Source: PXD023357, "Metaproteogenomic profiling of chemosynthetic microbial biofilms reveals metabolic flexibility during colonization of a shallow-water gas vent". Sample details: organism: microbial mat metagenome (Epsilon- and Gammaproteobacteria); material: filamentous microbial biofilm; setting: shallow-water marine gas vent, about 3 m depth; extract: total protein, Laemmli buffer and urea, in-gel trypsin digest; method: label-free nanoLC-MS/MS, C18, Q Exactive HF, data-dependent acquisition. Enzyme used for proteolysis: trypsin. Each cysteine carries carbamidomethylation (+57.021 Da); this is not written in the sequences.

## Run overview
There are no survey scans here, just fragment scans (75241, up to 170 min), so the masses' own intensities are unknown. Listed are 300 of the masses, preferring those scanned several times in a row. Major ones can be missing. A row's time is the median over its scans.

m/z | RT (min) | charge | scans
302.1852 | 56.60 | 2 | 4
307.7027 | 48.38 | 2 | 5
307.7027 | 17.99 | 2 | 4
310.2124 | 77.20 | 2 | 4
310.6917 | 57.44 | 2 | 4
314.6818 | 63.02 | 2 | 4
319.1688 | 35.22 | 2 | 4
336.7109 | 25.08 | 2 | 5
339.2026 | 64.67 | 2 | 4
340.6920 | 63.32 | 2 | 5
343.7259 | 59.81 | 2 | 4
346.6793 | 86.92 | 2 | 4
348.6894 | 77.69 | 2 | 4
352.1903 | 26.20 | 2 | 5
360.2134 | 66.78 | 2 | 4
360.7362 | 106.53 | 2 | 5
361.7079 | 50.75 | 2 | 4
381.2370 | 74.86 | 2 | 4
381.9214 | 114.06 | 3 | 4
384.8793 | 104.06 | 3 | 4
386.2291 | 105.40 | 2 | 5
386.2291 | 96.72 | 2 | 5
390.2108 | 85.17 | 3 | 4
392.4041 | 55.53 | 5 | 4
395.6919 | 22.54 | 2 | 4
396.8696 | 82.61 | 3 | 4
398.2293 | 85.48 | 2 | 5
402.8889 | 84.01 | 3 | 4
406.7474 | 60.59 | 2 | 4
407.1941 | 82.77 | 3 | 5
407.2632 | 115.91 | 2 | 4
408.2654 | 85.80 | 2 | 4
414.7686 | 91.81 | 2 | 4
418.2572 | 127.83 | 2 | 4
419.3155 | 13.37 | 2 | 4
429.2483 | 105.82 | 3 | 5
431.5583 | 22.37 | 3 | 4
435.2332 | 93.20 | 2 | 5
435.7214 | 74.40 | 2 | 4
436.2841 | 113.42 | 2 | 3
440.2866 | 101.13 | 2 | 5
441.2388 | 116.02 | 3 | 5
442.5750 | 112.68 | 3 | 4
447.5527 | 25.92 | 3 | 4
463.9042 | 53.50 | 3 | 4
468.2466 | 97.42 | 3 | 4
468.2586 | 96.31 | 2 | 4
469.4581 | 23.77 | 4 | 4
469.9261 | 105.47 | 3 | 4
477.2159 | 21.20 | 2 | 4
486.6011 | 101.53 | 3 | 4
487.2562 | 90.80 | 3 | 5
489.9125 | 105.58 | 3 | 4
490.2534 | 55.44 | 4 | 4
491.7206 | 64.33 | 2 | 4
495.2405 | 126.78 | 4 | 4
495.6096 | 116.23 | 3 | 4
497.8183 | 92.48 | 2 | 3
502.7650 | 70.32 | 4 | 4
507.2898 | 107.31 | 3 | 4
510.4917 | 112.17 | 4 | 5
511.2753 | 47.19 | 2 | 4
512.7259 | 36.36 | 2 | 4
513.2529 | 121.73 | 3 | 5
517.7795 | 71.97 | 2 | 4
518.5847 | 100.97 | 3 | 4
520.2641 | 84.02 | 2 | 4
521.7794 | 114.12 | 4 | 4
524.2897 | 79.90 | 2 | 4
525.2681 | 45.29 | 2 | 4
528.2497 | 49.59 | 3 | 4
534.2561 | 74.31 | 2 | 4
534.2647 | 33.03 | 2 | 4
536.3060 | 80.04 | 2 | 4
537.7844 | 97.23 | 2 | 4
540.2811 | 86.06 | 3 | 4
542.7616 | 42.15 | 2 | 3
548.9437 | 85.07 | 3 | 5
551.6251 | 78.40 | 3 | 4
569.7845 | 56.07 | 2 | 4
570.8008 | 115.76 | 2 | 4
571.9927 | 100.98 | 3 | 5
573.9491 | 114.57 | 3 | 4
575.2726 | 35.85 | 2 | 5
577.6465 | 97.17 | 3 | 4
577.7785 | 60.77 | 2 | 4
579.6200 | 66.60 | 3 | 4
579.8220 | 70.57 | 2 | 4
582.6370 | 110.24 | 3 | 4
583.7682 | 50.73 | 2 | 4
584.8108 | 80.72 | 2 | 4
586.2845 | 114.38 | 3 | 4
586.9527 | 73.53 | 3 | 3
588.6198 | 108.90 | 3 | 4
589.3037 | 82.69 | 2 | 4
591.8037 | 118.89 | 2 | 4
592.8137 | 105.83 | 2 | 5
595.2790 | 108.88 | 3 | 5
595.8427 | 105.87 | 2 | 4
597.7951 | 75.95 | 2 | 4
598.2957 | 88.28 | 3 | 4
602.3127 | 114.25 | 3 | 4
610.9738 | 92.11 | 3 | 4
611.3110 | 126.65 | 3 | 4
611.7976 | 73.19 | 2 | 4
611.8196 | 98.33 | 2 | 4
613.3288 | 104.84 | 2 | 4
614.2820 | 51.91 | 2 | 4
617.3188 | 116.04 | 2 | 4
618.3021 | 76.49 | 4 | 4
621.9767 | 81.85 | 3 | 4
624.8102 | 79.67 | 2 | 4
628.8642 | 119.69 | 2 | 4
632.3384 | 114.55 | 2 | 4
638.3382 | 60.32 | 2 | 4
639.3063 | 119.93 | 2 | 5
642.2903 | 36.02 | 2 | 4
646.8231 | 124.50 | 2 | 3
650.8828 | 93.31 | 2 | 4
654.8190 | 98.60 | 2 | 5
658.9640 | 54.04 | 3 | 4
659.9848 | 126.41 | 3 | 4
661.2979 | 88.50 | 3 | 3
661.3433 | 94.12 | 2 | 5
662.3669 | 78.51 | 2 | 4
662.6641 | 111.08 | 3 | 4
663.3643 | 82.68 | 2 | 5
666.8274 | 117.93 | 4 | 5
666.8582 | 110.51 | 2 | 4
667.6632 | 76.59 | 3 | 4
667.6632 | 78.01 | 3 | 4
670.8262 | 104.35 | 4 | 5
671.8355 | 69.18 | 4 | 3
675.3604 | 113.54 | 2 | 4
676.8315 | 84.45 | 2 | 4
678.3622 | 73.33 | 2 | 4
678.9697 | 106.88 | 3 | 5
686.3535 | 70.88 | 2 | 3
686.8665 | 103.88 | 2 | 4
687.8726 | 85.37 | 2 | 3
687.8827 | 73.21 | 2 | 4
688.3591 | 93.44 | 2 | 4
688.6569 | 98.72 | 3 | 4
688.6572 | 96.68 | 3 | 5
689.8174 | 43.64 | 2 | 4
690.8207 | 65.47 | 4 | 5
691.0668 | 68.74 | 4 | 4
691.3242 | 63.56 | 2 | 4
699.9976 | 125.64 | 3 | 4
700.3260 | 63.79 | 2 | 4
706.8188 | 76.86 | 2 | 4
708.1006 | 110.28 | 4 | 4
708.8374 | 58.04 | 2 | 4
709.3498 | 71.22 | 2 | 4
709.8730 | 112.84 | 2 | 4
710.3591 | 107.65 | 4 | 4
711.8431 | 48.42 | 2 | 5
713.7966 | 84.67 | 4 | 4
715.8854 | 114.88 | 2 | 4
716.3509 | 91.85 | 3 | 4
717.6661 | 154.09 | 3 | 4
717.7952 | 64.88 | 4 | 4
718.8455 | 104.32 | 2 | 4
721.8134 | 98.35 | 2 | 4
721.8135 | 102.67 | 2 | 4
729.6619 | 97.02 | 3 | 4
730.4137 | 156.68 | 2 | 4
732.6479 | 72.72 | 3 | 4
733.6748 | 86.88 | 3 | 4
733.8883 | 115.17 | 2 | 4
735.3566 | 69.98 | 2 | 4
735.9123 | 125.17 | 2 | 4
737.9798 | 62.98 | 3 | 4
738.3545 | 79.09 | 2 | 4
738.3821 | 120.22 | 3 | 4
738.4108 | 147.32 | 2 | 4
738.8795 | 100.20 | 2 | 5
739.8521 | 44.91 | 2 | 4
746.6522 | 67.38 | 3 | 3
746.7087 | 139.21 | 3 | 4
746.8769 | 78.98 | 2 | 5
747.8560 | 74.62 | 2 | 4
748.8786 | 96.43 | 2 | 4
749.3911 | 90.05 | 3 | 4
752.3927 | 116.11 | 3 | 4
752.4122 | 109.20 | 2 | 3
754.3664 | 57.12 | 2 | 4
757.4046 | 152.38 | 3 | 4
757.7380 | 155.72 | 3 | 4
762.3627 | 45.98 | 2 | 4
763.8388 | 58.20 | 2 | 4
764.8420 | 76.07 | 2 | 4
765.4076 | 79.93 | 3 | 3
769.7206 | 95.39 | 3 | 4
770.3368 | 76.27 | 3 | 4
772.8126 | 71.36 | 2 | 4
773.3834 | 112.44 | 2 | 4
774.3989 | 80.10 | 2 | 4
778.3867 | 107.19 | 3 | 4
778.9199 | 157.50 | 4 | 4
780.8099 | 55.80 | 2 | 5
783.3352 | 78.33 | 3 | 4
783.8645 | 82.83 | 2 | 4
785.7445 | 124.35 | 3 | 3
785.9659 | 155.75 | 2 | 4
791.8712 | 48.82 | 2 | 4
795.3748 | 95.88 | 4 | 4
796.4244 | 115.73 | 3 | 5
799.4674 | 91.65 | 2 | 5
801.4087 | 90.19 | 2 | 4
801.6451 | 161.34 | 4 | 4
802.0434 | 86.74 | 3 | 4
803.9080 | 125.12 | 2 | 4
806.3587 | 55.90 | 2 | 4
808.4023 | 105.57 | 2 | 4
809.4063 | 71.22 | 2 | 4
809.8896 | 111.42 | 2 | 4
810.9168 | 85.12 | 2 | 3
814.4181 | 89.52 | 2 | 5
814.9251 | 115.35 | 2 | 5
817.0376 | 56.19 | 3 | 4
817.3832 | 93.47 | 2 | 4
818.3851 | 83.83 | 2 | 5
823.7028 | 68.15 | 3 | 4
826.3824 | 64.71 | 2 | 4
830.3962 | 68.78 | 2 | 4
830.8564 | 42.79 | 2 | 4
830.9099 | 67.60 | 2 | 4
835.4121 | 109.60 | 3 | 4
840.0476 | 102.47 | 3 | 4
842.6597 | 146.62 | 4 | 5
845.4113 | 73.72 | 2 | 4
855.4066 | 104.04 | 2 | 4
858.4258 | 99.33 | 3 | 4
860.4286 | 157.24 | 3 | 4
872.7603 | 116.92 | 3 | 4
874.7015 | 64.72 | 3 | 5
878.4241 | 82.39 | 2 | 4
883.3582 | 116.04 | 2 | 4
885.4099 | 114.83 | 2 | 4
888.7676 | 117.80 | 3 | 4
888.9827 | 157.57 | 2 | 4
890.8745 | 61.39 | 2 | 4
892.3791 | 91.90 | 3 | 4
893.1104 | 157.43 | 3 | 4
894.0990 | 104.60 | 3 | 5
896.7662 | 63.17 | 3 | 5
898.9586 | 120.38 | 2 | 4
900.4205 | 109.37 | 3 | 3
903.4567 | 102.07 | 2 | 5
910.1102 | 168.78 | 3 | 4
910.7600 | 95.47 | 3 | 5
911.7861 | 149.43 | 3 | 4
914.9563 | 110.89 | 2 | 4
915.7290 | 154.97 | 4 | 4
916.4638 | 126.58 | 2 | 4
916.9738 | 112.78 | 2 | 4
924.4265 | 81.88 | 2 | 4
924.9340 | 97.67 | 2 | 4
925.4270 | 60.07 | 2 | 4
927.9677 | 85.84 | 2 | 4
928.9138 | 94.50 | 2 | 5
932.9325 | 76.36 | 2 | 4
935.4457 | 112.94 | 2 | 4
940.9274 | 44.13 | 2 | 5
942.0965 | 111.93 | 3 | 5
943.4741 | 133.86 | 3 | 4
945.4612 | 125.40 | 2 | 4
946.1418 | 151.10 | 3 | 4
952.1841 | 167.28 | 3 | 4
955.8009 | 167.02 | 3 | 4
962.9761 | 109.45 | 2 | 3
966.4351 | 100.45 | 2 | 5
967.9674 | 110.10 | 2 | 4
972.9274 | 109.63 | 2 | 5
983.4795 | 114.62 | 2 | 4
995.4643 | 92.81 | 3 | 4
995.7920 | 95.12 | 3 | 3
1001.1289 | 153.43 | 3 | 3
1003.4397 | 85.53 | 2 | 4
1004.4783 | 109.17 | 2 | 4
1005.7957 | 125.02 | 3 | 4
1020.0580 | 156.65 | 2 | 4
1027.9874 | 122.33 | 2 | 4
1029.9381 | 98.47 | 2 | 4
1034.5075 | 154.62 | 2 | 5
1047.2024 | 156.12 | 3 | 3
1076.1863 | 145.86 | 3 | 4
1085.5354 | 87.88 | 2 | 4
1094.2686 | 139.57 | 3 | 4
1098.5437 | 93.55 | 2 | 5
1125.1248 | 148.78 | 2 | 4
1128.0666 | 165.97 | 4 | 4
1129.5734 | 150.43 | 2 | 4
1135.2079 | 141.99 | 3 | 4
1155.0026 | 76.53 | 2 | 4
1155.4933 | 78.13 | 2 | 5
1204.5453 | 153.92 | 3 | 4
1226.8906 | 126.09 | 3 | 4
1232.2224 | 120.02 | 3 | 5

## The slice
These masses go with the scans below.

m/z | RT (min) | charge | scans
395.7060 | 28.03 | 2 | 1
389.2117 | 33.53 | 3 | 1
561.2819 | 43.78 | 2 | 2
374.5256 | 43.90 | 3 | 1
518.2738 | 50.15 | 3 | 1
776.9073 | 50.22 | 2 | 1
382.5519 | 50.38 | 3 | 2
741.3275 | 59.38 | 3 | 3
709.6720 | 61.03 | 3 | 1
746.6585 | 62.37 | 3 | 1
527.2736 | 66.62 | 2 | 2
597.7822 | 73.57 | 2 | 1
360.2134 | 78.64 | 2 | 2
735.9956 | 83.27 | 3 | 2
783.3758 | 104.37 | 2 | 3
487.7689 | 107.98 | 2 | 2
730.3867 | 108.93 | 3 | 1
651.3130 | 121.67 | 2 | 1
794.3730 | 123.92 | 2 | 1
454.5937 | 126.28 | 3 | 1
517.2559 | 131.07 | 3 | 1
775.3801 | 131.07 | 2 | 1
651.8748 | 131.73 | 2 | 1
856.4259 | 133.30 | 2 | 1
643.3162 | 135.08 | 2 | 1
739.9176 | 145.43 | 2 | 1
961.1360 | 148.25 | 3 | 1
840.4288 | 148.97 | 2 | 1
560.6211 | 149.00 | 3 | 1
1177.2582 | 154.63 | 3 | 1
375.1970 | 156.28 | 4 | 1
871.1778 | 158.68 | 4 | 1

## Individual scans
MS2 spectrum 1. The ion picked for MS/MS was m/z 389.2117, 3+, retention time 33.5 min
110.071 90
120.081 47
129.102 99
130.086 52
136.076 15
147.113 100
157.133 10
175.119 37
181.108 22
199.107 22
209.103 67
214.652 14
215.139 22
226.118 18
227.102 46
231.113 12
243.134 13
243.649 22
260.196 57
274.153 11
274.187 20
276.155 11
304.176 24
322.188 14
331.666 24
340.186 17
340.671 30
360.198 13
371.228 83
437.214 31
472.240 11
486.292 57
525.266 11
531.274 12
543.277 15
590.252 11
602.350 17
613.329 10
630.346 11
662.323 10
Ranking:
#1 HALDKDPELK, confident
Fragment matches: immonium H 110.071 | y1-H2O 129.102 | y1-NH3 130.086 | y1 147.113 | a2 181.108 | internal PE-CO 199.107 | b2 209.103 | internal EL-CO 215.139 | internal PE 227.102 | internal EL 243.134 | y4²⁺ 243.649 | y2 260.196 | b5-H2O²⁺ 274.153 | b3-H2O 304.176 | b3 322.188 | b6-H2O²⁺ 331.666 | internal PEL 340.186 | b6²⁺ 340.671 | y3-H2O 371.228 | b4 437.214 | internal LDKD 472.240 | y4 486.292 | b6-H2O 662.323

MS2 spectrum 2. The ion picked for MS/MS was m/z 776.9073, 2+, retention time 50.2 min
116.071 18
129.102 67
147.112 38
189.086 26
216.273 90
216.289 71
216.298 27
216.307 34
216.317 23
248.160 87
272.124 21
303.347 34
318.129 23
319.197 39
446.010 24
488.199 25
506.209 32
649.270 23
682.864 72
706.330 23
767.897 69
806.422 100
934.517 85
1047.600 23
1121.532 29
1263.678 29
Ranking:
#1 STTTDLKDSATIATK, confident
Fragment matches: y1-H2O 129.102 | y1 147.112 | b2 189.086 | y2 248.160 | b3-H2O 272.124 | internal TTD 318.129 | y3 319.197 | b5-H2O 488.199 | b5 506.209 | y13²⁺ 682.864 | precursor-H2O²⁺ 767.897 | y8 806.422 | y9 934.517 | y10 1047.600 | b11 1121.532 | y12 1263.678

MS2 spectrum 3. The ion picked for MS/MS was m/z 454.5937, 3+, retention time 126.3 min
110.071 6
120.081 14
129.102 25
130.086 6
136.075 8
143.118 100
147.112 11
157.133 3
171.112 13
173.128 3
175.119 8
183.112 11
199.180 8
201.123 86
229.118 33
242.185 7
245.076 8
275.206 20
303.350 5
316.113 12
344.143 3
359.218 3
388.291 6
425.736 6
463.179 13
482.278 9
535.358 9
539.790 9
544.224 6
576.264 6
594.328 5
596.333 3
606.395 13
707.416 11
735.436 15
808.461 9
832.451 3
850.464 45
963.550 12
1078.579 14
Ranking:
#1 GLIDIDEAFIKK, confident
Fragment matches: immonium F 120.081 | y1-H2O 129.102 | y1-NH3 130.086 | a2 143.118 | y1 147.112 | b2 171.112 | internal ID-CO 201.123 | internal ID 229.118 | internal IK 242.185 | internal DE 245.076 | y2 275.206 | internal DEA 316.113 | internal DID 344.143 | y6-H2O²⁺ 359.218 | y3 388.291 | y7²⁺ 425.736 | internal DEAF 463.179 | y8²⁺ 482.278 | y4 535.358 | y9²⁺ 539.790 | y10²⁺ 596.333 | y5 606.395 | y6 735.436 | y7-H2O 832.451 | y7 850.464 | y8 963.550 | y9 1078.579

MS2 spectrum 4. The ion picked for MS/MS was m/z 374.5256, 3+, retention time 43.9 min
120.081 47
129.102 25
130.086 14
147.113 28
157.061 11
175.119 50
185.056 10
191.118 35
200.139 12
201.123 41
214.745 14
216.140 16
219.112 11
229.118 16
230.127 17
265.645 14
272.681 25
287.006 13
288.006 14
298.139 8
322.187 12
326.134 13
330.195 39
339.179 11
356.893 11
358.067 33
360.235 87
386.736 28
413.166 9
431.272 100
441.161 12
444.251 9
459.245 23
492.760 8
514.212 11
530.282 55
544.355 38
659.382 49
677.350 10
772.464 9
Ranking:
#1 M[Oxidation]SDLN[Deamidated]LAGKR, confident
Fragment matches: y1 175.119 | internal DL-CO 201.123 | y4²⁺ 216.140 | internal DL 229.118 | y5²⁺ 272.681 | y6²⁺ 330.195 | y3 360.235 | y7²⁺ 386.736 | y4 431.272 | y8²⁺ 444.251 | b5-CH4SO 514.212 | y5 544.355 | y6 659.382 | y7 772.464

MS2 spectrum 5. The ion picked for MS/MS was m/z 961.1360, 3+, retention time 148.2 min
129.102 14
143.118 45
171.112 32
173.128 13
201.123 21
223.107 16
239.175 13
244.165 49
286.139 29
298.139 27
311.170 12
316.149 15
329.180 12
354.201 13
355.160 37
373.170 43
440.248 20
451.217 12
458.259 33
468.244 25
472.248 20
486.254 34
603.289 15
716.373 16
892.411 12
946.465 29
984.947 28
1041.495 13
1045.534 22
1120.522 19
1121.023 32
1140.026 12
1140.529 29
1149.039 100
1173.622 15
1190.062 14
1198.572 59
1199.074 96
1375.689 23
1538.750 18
Ranking: no peptide assigned

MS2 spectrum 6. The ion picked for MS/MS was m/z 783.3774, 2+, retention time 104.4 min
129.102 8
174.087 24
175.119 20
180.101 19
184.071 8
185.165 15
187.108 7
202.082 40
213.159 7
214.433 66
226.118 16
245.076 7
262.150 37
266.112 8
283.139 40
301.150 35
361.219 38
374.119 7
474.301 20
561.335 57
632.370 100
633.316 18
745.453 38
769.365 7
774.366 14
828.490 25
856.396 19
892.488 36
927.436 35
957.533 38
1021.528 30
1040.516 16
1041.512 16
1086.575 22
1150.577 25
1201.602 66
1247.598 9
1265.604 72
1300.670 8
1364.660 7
Ranking:
#1 NSVDEEM[Oxidation]IASIVSR, confident
Fragment matches: a2 174.087 | y1 175.119 | b2-H2O 184.071 | internal IV-CO 185.165 | internal SV 187.108 | b2 202.082 | internal IV 213.159 | internal DE 245.076 | y2 262.150 | b3-H2O 283.139 | b3 301.150 | y3 361.219 | internal DEE 374.119 | y4 474.301 | y5 561.335 | y6 632.370 | y7 745.453 | precursor-H2O²⁺ 774.366 | y8-CH4SO 828.490 | y8 892.488 | y9-CH4SO 957.533 | y9 1021.528 | y10-CH4SO 1086.575 | y10 1150.577 | y11-CH4SO 1201.602 | y11-H2O 1247.598 | y11 1265.604 | y12-CH4SO 1300.670 | y12 1364.660

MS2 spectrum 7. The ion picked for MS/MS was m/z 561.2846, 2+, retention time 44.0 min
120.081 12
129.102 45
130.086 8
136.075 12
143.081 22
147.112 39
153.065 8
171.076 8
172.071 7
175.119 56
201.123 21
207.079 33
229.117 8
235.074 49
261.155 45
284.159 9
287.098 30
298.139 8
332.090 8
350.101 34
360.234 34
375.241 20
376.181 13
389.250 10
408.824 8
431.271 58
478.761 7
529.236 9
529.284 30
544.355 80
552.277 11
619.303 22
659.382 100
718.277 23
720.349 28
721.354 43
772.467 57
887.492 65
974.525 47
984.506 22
Same neutral mass as scan 4, at another charge and at about the same time. Recurring here: scan 4's y1, y3, y4, y5, y6 and y7.
Ranking:
#1 M[Oxidation]SDLN[Deamidated]LAGKR, confident
Fragment matches: b2-CH4SO 171.076 | y1 175.119 | internal DL-CO 201.123 | a2 207.079 | internal DL 229.117 | b2 235.074 | b3-H2O 332.090 | b3 350.101 | y3 360.234 | y4 431.271 | y9-H2O²⁺ 478.761 | precursor-CH4SO²⁺ 529.284 | y5 544.355 | precursor-H2O²⁺ 552.277 | y6 659.382 | y7 772.467 | y8 887.492 | y9 974.525

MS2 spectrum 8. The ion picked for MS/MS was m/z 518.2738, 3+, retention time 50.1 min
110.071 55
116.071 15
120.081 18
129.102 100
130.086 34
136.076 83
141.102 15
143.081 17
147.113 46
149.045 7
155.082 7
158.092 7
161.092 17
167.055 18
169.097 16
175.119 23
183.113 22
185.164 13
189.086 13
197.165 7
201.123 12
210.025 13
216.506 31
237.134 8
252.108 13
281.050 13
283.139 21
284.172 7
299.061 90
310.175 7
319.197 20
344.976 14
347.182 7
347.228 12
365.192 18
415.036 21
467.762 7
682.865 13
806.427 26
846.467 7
The same neutral mass as scan 2, in a different charge state and at about the same time. Shared peaks include scan 2's b2, y1, y3, y8 and y13²⁺.
Ranking:
#1 STTTDLKDSATIATK, fairly confident
Fragment matches: y2-NH3²⁺ 116.071 | y1-H2O 129.102 | y1-NH3 130.086 | y1 147.113 | a2 161.092 | b2 189.086 | y3 319.197 | b7-H2O²⁺ 365.192 | y9²⁺ 467.762 | y13²⁺ 682.865 | y8 806.427

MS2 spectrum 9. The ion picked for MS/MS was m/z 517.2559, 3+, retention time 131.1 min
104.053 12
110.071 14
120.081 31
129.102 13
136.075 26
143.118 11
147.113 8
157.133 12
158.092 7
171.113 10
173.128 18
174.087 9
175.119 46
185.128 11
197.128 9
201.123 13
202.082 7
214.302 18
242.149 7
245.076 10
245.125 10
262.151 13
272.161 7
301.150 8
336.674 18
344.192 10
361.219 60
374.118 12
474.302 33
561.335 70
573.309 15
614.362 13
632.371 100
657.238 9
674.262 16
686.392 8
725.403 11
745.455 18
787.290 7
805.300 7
Relative to scan 6, the neutral mass is about 15.99 Da lighter. Recurring here: scan 6's b3, y1, y2, y3, y4, y5, y6 and y7.
Ranking:
#1 NSVDEEMIASIVSR, confident
Fragment matches: immonium M 104.053 | internal IA-CO 157.133 | y1-NH3 158.092 | internal SI-CO 173.128 | a2 174.087 | y1 175.119 | internal IA 185.128 | internal SI 201.123 | b2 202.082 | internal DE 245.076 | y2-NH3 245.125 | y2 262.151 | internal IAS 272.161 | b3 301.150 | y3-NH3 344.192 | y3 361.219 | internal DEE 374.118 | y4 474.302 | y5 561.335 | y6-H2O 614.362 | y6 632.371 | b6-NH3 657.238 | b6 674.262 | y7 745.455 | b7-H2O 787.290 | b7 805.300

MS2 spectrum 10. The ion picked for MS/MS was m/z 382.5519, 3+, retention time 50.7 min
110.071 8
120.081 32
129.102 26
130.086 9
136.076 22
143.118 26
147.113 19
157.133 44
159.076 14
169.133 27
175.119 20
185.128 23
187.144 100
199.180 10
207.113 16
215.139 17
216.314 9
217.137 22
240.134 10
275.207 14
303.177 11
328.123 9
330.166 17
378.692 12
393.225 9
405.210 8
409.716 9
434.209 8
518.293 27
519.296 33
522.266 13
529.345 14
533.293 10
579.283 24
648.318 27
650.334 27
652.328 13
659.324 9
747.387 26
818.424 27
Ranking:
#1 TILAVDEKEK, confident
Fragment matches: y1-H2O 129.102 | y1-NH3 130.086 | y1 147.113 | a2 187.144 | b2 215.139 | y7²⁺ 409.716 | y4 533.293 | y5 648.318 | y6 747.387 | y7 818.424

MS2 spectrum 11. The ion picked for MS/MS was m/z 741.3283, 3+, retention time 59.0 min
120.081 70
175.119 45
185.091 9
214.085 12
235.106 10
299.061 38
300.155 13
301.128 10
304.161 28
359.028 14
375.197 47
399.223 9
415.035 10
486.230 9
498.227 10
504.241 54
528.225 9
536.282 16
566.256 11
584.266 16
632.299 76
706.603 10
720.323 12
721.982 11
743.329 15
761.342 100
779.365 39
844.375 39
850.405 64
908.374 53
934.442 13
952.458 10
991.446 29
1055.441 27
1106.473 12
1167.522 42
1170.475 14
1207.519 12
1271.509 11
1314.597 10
Ranking:
#1 IGEVHDGAATTDFM[Oxidation]EQEAER, confident
Fragment matches: immonium F 120.081 | y1 175.119 | b3 300.155 | y2 304.161 | y3 375.197 | b4 399.223 | y4-H2O 486.230 | y4 504.241 | y8²⁺ 528.225 | b5 536.282 | b12²⁺ 584.266 | y5 632.299 | y6-H2O 743.329 | y6 761.342 | b8 779.365 | y7-CH4SO 844.375 | b9 850.405 | y7 908.374 | y8-CH4SO 991.446 | y8 1055.441 | y9-CH4SO 1106.473 | b12 1167.522 | y9 1170.475 | y10-CH4SO 1207.519 | y10 1271.509 | b13 1314.597

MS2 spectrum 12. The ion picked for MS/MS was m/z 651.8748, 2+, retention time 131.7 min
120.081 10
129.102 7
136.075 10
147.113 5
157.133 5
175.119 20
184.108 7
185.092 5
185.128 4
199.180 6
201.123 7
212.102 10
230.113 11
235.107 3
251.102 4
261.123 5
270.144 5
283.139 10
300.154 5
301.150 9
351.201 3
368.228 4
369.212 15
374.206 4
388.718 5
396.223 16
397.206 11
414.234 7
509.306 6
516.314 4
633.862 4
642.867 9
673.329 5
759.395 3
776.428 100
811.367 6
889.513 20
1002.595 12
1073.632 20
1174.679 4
Ranking: unassigned

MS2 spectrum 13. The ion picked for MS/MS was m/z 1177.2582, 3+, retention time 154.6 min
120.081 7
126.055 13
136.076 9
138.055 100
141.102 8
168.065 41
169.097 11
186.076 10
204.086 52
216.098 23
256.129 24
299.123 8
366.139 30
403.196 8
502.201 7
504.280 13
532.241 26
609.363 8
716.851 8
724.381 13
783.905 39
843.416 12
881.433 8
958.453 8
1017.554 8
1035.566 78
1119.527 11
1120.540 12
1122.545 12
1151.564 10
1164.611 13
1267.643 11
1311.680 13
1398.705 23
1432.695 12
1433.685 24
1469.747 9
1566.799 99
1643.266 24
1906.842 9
Ranking: unknown

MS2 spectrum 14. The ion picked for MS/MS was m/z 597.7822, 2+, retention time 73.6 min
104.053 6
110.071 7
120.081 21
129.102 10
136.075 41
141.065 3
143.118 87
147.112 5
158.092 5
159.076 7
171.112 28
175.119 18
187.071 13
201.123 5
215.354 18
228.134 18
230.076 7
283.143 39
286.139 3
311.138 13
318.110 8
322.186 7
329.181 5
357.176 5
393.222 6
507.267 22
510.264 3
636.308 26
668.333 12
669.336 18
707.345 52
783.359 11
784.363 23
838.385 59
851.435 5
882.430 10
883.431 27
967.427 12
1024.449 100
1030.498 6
Ranking:
#1 AVGEMAENAFR, confident
Fragment matches: immonium M 104.053 | immonium F 120.081 | a2 143.118 | y1-NH3 158.092 | internal GE-CO 159.076 | b2 171.112 | y1 175.119 | internal GE 187.071 | b3 228.134 | internal VGE 286.139 | internal GEM 318.110 | y2 322.186 | a4 329.181 | b4 357.176 | y3 393.222 | y4 507.267 | y5 636.308 | y6 707.345 | y7 838.385 | y8 967.427 | y9 1024.449

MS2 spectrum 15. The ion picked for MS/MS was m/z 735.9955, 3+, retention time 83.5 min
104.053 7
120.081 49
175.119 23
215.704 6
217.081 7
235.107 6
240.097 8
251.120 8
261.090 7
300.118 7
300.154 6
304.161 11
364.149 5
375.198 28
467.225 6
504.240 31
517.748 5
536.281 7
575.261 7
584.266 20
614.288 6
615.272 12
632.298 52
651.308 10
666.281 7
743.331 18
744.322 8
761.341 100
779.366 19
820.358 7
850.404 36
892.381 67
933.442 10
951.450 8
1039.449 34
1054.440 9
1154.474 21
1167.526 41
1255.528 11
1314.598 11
Relative to scan 11, the neutral mass is about 16.00 Da lighter. The peaks in common include that scan's b12²⁺, b13, y1, y2, y3, y4, y5 and y6. Shifted by that mass: scan 11's y7 to 892.381, y8 to 1039.449, y9 to 1154.474, y10 to 1255.528.
Ranking:
#1 IGEVHDGAATTDFMEQEAER, confident
Fragment matches: immonium M 104.053 | immonium F 120.081 | y1 175.119 | internal TD 217.081 | internal ME 261.090 | b3 300.154 | y2 304.161 | internal TDF 364.149 | y3 375.198 | b10-H2O²⁺ 467.225 | y4 504.240 | b11-H2O²⁺ 517.748 | b5 536.281 | b12-H2O²⁺ 575.261 | b12²⁺ 584.266 | y5-H2O 614.288 | y5-NH3 615.272 | y5 632.298 | b6 651.308 | y6-H2O 743.331 | y6 761.341 | b8 779.366 | b9 850.404 | y7 892.381 | b10-H2O 933.442 | b10 951.450 | y8 1039.449 | y9 1154.474 | b12 1167.526 | y10 1255.528 | b13 1314.598

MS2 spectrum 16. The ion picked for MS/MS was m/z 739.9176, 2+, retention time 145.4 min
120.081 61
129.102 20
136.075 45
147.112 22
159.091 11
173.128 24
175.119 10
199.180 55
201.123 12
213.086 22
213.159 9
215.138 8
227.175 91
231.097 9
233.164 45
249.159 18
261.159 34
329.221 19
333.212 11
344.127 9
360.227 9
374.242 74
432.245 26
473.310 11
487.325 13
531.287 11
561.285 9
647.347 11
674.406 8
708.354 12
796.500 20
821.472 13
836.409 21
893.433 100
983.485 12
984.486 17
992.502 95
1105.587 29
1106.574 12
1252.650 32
Ranking:
#1 ILFIVGGAFEGLDK, confident
Fragment matches: immonium F 120.081 | y1-H2O 129.102 | y1 147.112 | a2 199.180 | internal IV 213.159 | b2 227.175 | internal LF-CO 233.164 | internal LF 261.159 | internal FIV 360.227 | b3 374.242 | y4 432.245 | internal LFIV 473.310 | b4 487.325 | y5 561.285 | y6 708.354 | y8 836.409 | y9 893.433 | y10 992.502 | y11 1105.587 | y12 1252.650

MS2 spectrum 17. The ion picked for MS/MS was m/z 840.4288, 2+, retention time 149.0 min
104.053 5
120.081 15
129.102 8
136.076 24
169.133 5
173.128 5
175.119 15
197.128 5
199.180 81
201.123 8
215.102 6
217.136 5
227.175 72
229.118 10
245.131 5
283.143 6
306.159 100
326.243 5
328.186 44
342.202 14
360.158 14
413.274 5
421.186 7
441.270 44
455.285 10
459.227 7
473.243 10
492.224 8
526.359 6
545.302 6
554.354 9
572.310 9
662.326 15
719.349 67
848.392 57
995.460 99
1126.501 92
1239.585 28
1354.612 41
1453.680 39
Ranking:
#1 LIVDLMFEGGIADMR, confident
Fragment matches: immonium M 104.053 | immonium F 120.081 | y1 175.119 | a2 199.180 | internal DL-CO 201.123 | internal VD 215.102 | internal LM-CO 217.136 | b2 227.175 | internal DL 229.118 | internal LM 245.131 | y2 306.159 | b3 326.243 | internal IVD 328.186 | internal DLM 360.158 | a4 413.274 | y3 421.186 | b4 441.270 | internal VDLM 459.227 | y4 492.224 | a5 526.359 | b5 554.354 | y6 662.326 | y7 719.349 | y8 848.392 | y9 995.460 | y10 1126.501 | y11 1239.585 | y12 1354.612 | y13 1453.680

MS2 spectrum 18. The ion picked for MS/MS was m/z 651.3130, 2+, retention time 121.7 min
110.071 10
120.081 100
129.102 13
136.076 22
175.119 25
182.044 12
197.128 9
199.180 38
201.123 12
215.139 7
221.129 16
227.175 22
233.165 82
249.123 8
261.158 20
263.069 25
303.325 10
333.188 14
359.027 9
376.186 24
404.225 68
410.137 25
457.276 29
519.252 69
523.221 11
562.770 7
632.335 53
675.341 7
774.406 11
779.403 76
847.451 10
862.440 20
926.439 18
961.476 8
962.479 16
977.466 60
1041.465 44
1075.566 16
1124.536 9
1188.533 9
Ranking:
#1 LFDM[Oxidation]FIDAGTR, confident
Fragment matches: immonium F 120.081 | y1 175.119 | a2 233.165 | b2 261.158 | internal DM[Oxidation] 263.069 | y3 333.188 | b3 376.186 | y4 404.225 | internal FDM[Oxidation] 410.137 | y5 519.252 | b4 523.221 | y6 632.335 | y7 779.403 | y8-CH4SO 862.440 | y8 926.439 | y9-CH4SO 977.466 | y9 1041.465 | y10-CH4SO 1124.536 | y10 1188.533

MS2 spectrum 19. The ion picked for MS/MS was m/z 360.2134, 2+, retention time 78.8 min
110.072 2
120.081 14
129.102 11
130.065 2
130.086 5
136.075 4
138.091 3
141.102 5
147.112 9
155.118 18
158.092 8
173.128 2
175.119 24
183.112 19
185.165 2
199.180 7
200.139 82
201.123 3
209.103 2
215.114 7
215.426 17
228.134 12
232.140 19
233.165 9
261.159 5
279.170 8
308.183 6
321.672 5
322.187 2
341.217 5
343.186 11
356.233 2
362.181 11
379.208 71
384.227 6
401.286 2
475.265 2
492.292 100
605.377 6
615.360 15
Ranking:
#1 GGLLFGR, fairly confident
Fragment matches: immonium F 120.081 | y1-NH3 158.092 | y1 175.119 | a3 200.139 | y2-NH3 215.114 | b3 228.134 | y2 232.140 | internal LF-CO 233.165 | internal LF 261.159 | b4 341.217 | y3-NH3 362.181 | y3 379.208 | y4-NH3 475.265 | y4 492.292 | y5 605.377

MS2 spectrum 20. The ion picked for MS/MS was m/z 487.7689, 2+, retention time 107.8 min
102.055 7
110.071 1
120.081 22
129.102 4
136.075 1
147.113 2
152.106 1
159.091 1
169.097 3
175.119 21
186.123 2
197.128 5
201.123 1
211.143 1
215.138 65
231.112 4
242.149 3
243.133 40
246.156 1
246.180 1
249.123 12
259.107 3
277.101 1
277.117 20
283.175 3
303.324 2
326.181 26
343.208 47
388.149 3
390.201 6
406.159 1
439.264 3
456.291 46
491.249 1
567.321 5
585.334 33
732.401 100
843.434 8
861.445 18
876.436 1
Ranking:
#1 LEFEIPAR, fairly confident
#2 IEFEIPAR, doubtful
Leucine and isoleucine cannot be told apart here.
Fragment matches for the leading candidate: immonium E 102.055 | immonium F 120.081 | internal PA 169.097 | y1 175.119 | internal IP 211.143 | a2 215.138 | b2 243.133 | y2 246.156 | internal EF-CO 249.123 | internal EF-H2O 259.107 | internal EF 277.117 | y3-NH3 326.181 | y3 343.208 | internal EFE-H2O 388.149 | b3 390.201 | internal EFE 406.159 | y4-NH3 439.264 | y4 456.291 | y5-H2O 567.321 | y5 585.334 | y6 732.401 | y7-H2O 843.434 | y7 861.445

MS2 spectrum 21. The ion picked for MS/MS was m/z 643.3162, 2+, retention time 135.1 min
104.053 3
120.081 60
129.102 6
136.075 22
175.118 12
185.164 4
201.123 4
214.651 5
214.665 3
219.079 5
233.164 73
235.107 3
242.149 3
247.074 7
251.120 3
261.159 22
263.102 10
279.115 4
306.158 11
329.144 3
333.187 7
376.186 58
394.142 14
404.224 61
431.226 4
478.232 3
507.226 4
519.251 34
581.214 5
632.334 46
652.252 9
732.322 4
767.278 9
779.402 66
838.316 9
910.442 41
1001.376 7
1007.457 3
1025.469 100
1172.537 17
Relative to scan 18, this peptide measures about 15.99 Da lighter. Shared peaks include that scan's b2, b3, y1, y3, y4, y5, y6 and y7. Moved by the same mass: scan 18's b4 to 507.226, y8 to 910.442, y9 to 1025.469, y10 to 1172.537.
Ranking:
#1 LFDMFIDAGTR, confident
Fragment matches: immonium M 104.053 | immonium F 120.081 | y1 175.118 | internal DM-CO 219.079 | a2 233.164 | internal FD-CO 235.107 | internal DM 247.074 | y5-H2O²⁺ 251.120 | b2 261.159 | internal FD 263.102 | internal MF 279.115 | y3 333.187 | b3 376.186 | internal FDM 394.142 | y4 404.224 | b4 507.226 | y5 519.251 | y6 632.334 | y7 779.402 | y8 910.442 | y9-H2O 1007.457 | y9 1025.469 | y10 1172.537

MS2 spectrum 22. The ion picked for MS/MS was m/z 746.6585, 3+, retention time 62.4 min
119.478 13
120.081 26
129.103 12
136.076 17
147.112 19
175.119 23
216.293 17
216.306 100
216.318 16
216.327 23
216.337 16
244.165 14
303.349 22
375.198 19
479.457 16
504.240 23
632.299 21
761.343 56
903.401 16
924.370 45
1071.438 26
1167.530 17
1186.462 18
Ranking:
#1 IGEVHDGAATTDFM[Dioxidation]EQEAER, tentative
Fragment matches: immonium F 120.081 | y1 175.119 | y3 375.198 | y4 504.240 | y5 632.299 | y6 761.343 | y7 924.370 | y8 1071.438 | b12 1167.530 | y9 1186.462

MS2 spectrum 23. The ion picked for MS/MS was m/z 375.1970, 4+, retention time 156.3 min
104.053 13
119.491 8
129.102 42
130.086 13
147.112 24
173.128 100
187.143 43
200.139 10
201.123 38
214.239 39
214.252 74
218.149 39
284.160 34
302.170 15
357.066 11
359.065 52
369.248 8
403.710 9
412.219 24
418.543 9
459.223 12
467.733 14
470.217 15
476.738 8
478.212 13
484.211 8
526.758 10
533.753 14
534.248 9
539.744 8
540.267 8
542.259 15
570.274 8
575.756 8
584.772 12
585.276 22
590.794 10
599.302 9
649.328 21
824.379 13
Ranking:
#1 TVTLMELINNIAK + a calcium ion in place of two protons (+37.947 Da) (site open), fairly confident
Fragment matches: immonium M 104.053 | y1-H2O 129.102 | y1-NH3 130.086 | y1 147.112 | a2 173.128 | y2-H2O 200.139 | b2 201.123 | y2 218.149 | b3-H2O 284.160 | b3 302.170 | y8-H2O²⁺ 467.733 | y8²⁺ 476.738 | y9-NH3²⁺ 533.753 | y9²⁺ 542.259 | y11²⁺ 649.328

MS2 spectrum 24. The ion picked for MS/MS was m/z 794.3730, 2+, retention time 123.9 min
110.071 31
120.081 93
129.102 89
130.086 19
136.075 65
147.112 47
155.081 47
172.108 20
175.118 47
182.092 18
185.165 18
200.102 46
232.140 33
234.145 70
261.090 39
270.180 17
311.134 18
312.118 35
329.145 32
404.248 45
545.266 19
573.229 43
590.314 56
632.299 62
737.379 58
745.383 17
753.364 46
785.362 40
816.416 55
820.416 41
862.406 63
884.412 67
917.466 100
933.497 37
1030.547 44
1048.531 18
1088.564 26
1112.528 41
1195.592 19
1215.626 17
Ranking:
#1 QAEFDIM[Oxidation]FGEGISK, confident
Fragment matches: immonium F 120.081 | y1-H2O 129.102 | y1-NH3 130.086 | y1 147.112 | a2 172.108 | b2-H2O 182.092 | b2 200.102 | y2 234.145 | b3-H2O 311.134 | b3-NH3 312.118 | b3 329.145 | y4 404.248 | b5-H2O 573.229 | y6 590.314 | y7 737.379 | precursor-H2O²⁺ 785.362 | y8-CH4SO 820.416 | y8 884.412 | y9-CH4SO 933.497 | y10-CH4SO 1048.531 | y10 1112.528 | y11-CH4SO 1195.592

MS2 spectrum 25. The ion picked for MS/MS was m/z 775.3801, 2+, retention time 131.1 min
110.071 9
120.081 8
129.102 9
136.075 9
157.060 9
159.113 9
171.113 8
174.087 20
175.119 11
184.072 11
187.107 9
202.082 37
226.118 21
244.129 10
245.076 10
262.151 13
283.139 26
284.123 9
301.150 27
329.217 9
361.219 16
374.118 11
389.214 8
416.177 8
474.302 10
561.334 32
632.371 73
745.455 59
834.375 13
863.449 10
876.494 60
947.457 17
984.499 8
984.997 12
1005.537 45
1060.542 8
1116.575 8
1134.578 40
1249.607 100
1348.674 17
Same neutral mass as scan 9, at another charge and at about the same time. The peaks in common include that scan's b3, y1, y2, y3, y4, y5, y6 and y7.
Ranking:
#1 NSVDEEMIASIVSR, confident
Fragment matches: internal SV-CO 159.113 | a2 174.087 | y1 175.119 | b2-H2O 184.072 | internal SV 187.107 | b2 202.082 | internal DE 245.076 | y2 262.151 | b3-H2O 283.139 | b3-NH3 284.123 | b3 301.150 | y3 361.219 | internal DEE 374.118 | b4 416.177 | y4 474.302 | y5 561.334 | y6 632.371 | y7 745.455 | y8 876.494 | y9 1005.537 | y10-H2O 1116.575 | y10 1134.578 | y11 1249.607 | y12 1348.674

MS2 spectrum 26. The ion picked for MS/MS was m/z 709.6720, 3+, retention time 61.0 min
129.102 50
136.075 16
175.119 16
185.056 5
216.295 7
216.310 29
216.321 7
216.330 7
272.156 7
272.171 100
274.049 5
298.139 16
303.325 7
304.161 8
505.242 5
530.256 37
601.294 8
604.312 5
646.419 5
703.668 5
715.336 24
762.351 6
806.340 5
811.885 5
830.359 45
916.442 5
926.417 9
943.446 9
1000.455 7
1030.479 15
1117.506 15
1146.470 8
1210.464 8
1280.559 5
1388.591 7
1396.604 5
Ranking: unidentified

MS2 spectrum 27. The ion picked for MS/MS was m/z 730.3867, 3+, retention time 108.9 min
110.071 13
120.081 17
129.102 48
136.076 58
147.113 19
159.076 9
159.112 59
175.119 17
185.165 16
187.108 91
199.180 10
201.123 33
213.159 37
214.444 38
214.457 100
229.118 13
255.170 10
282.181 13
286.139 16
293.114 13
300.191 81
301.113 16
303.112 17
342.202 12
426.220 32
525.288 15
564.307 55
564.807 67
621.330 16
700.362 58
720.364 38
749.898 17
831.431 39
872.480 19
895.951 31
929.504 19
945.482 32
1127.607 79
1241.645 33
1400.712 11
Ranking:
#1 SVLVEYVSANPTGPLHVGHGR, confident
Fragment matches: immonium H 110.071 | immonium Y 136.076 | internal SA 159.076 | a2 159.112 | y1 175.119 | internal VL-CO 185.165 | b2 187.108 | internal VE-CO 201.123 | internal VL 213.159 | internal VE 229.118 | b3-H2O 282.181 | internal EY 293.114 | b3 300.191 | internal LVE 342.202 | y4 426.220 | y5 525.288 | y11²⁺ 564.307 | y11²⁺ iso1 564.807 | y12²⁺ 621.330 | y14²⁺ 700.362 | y15²⁺ 749.898 | y16²⁺ 831.431 | y8 872.480 | y17²⁺ 895.951 | y9 929.504 | y18²⁺ 945.482 | y11 1127.607 | y12 1241.645

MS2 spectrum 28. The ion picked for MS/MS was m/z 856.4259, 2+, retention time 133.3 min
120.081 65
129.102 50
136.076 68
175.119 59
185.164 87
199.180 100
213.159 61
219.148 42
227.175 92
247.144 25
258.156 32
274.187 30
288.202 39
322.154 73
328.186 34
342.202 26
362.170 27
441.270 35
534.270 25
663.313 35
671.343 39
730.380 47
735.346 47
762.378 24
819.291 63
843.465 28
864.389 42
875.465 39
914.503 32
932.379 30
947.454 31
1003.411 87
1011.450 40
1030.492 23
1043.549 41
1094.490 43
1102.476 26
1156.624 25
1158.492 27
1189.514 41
Relative to scan 17, the neutral mass is about 31.99 Da heavier. Shared peaks include that scan's b2, b4 and y1. Moved by the same mass: that scan's y10 to 1158.492.
Ranking:
#1 LIVDLM[Oxidation]FEGGIADM[Oxidation]R, confident
Fragment matches: immonium F 120.081 | y1 175.119 | a2 199.180 | b2 227.175 | y2-CH4SO 258.156 | y2 322.154 | internal IVD 328.186 | b4 441.270 | y7-CH4SO 671.343 | y7 735.346 | y8 864.389 | y9-CH4SO 947.454 | y9 1011.450 | y10-CH4SO 1094.490 | y10 1158.492

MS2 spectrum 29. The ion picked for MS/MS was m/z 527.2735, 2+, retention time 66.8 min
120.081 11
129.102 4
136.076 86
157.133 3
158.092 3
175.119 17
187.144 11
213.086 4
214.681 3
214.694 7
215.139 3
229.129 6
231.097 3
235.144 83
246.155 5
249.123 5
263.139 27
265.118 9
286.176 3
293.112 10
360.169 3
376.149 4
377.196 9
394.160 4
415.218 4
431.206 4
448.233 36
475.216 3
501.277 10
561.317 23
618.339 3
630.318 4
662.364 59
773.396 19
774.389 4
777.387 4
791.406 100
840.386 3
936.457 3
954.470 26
Ranking:
#1 VYETIAMAR, confident
Fragment matches: immonium Y 136.076 | y1-NH3 158.092 | y1 175.119 | internal TI-CO 187.144 | internal ET-H2O 213.086 | internal TI 215.139 | y2-NH3 229.129 | internal ET 231.097 | a2 235.144 | y2 246.155 | b2 263.139 | internal YE-CO 265.118 | internal TIA 286.176 | internal YE 293.112 | y3-NH3 360.169 | internal YET-H2O 376.149 | y3 377.196 | internal YET 394.160 | internal ETIA 415.218 | y4-NH3 431.206 | y4 448.233 | b4-H2O 475.216 | y5 561.317 | y6 662.364 | y7-H2O 773.396 | y7 791.406 | y8-H2O 936.457 | y8 954.470

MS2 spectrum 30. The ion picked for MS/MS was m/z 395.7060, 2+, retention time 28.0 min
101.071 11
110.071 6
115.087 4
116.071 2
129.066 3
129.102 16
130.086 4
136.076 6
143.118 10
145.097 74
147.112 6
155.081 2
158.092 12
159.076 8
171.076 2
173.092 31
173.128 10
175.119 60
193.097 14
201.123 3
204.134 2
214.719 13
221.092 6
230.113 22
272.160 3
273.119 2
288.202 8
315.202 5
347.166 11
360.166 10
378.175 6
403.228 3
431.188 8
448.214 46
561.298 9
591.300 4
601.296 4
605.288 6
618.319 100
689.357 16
Ranking:
#1 TAGITGDR, confident
Fragment matches: internal AG-CO 101.071 | internal AG 129.066 | a2 145.097 | b2-H2O 155.081 | y1-NH3 158.092 | internal TG 159.076 | b2 173.092 | y1 175.119 | b3 230.113 | internal GIT 272.160 | y2-NH3 273.119 | y3 347.166 | y4-NH3 431.188 | y4 448.214 | y5 561.298 | y6-NH3 601.296 | y6 618.319 | y7 689.357

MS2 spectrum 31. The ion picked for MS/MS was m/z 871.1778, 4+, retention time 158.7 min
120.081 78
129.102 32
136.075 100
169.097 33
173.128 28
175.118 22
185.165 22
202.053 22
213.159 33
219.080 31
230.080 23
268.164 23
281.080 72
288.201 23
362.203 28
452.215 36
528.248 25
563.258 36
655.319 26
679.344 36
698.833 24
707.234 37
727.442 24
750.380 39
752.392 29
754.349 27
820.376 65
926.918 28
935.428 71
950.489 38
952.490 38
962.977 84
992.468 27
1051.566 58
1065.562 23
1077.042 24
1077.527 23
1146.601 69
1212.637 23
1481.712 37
Ranking:
#1 ERQSNHLEMIASENFTLPAVMEAMGSVFTNK, tentative
Fragment matches: immonium F 120.081 | y1-H2O 129.102 | internal PAV 268.164 | y3 362.203 | internal PAVME 528.248 | b9²⁺ 563.258 | b11²⁺ 655.319 | b12²⁺ 698.833 | y7 752.392 | b13-H2O²⁺ 754.349 | b14²⁺ 820.376 | b16-H2O²⁺ 935.428 | b17-NH3²⁺ 992.468 | y14 1481.712

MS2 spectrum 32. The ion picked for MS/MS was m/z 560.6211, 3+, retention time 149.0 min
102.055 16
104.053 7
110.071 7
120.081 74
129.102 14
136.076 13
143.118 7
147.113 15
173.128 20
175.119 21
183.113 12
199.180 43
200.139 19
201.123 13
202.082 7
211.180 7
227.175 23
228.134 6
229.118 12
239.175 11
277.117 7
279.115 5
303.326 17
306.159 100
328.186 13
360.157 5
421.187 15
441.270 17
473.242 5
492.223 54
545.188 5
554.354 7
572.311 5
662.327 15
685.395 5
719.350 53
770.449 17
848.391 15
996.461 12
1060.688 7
The same neutral mass as scan 17, in a different charge state and at about the same time. Shared peaks include scan 17's b5, y1, y2, y3, y4, y6, y7 and y8.
Ranking:
#1 LIVDLMFEGGIADMR, confident
Fragment matches: immonium E 102.055 | immonium M 104.053 | immonium F 120.081 | y1 175.119 | a2 199.180 | internal DL-CO 201.123 | b2 227.175 | internal GGI 228.134 | internal DL 229.118 | internal FE 277.117 | internal MF 279.115 | y2 306.159 | internal IVD 328.186 | internal DLM 360.157 | y3 421.187 | b4 441.270 | y4 492.223 | b5 554.354 | y6 662.327 | b6 685.395 | y7 719.350 | y8 848.391

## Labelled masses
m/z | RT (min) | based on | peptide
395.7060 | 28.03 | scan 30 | TAGITGDR
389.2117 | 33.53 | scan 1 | HALDKDPELK
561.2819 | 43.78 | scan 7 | M[Oxidation]SDLN[Deamidated]LAGKR
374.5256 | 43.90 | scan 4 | M[Oxidation]SDLN[Deamidated]LAGKR
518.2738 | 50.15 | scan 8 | STTTDLKDSATIATK
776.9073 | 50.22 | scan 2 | STTTDLKDSATIATK
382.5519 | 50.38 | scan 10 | TILAVDEKEK
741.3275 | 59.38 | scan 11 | IGEVHDGAATTDFM[Oxidation]EQEAER
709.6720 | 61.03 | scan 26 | no label
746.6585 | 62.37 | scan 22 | IGEVHDGAATTDFM[Dioxidation]EQEAER (only a guess)
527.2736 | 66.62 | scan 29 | VYETIAMAR
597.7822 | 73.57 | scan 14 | AVGEMAENAFR
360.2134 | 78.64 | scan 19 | GGLLFGR
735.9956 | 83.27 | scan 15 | IGEVHDGAATTDFMEQEAER
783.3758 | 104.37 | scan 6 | NSVDEEM[Oxidation]IASIVSR
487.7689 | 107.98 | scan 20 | LEFEIPAR
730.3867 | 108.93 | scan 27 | SVLVEYVSANPTGPLHVGHGR
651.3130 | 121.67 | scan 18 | LFDM[Oxidation]FIDAGTR
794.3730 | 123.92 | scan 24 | QAEFDIM[Oxidation]FGEGISK
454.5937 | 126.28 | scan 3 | GLIDIDEAFIKK
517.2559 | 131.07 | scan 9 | NSVDEEMIASIVSR
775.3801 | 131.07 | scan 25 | NSVDEEMIASIVSR
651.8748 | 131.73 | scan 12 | no label
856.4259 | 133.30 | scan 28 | LIVDLM[Oxidation]FEGGIADM[Oxidation]R
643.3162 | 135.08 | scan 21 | LFDMFIDAGTR
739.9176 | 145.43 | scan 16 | ILFIVGGAFEGLDK
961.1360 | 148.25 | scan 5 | no label
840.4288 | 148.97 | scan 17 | LIVDLMFEGGIADMR
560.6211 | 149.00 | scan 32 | LIVDLMFEGGIADMR
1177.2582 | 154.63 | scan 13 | no label
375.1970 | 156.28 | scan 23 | TVTLMELINNIAK, carrying a calcium ion in place of two protons (+37.947 Da) at an undetermined site
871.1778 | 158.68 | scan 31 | ERQSNHLEMIASENFTLPAVMEAMGSVFTNK (uncertain)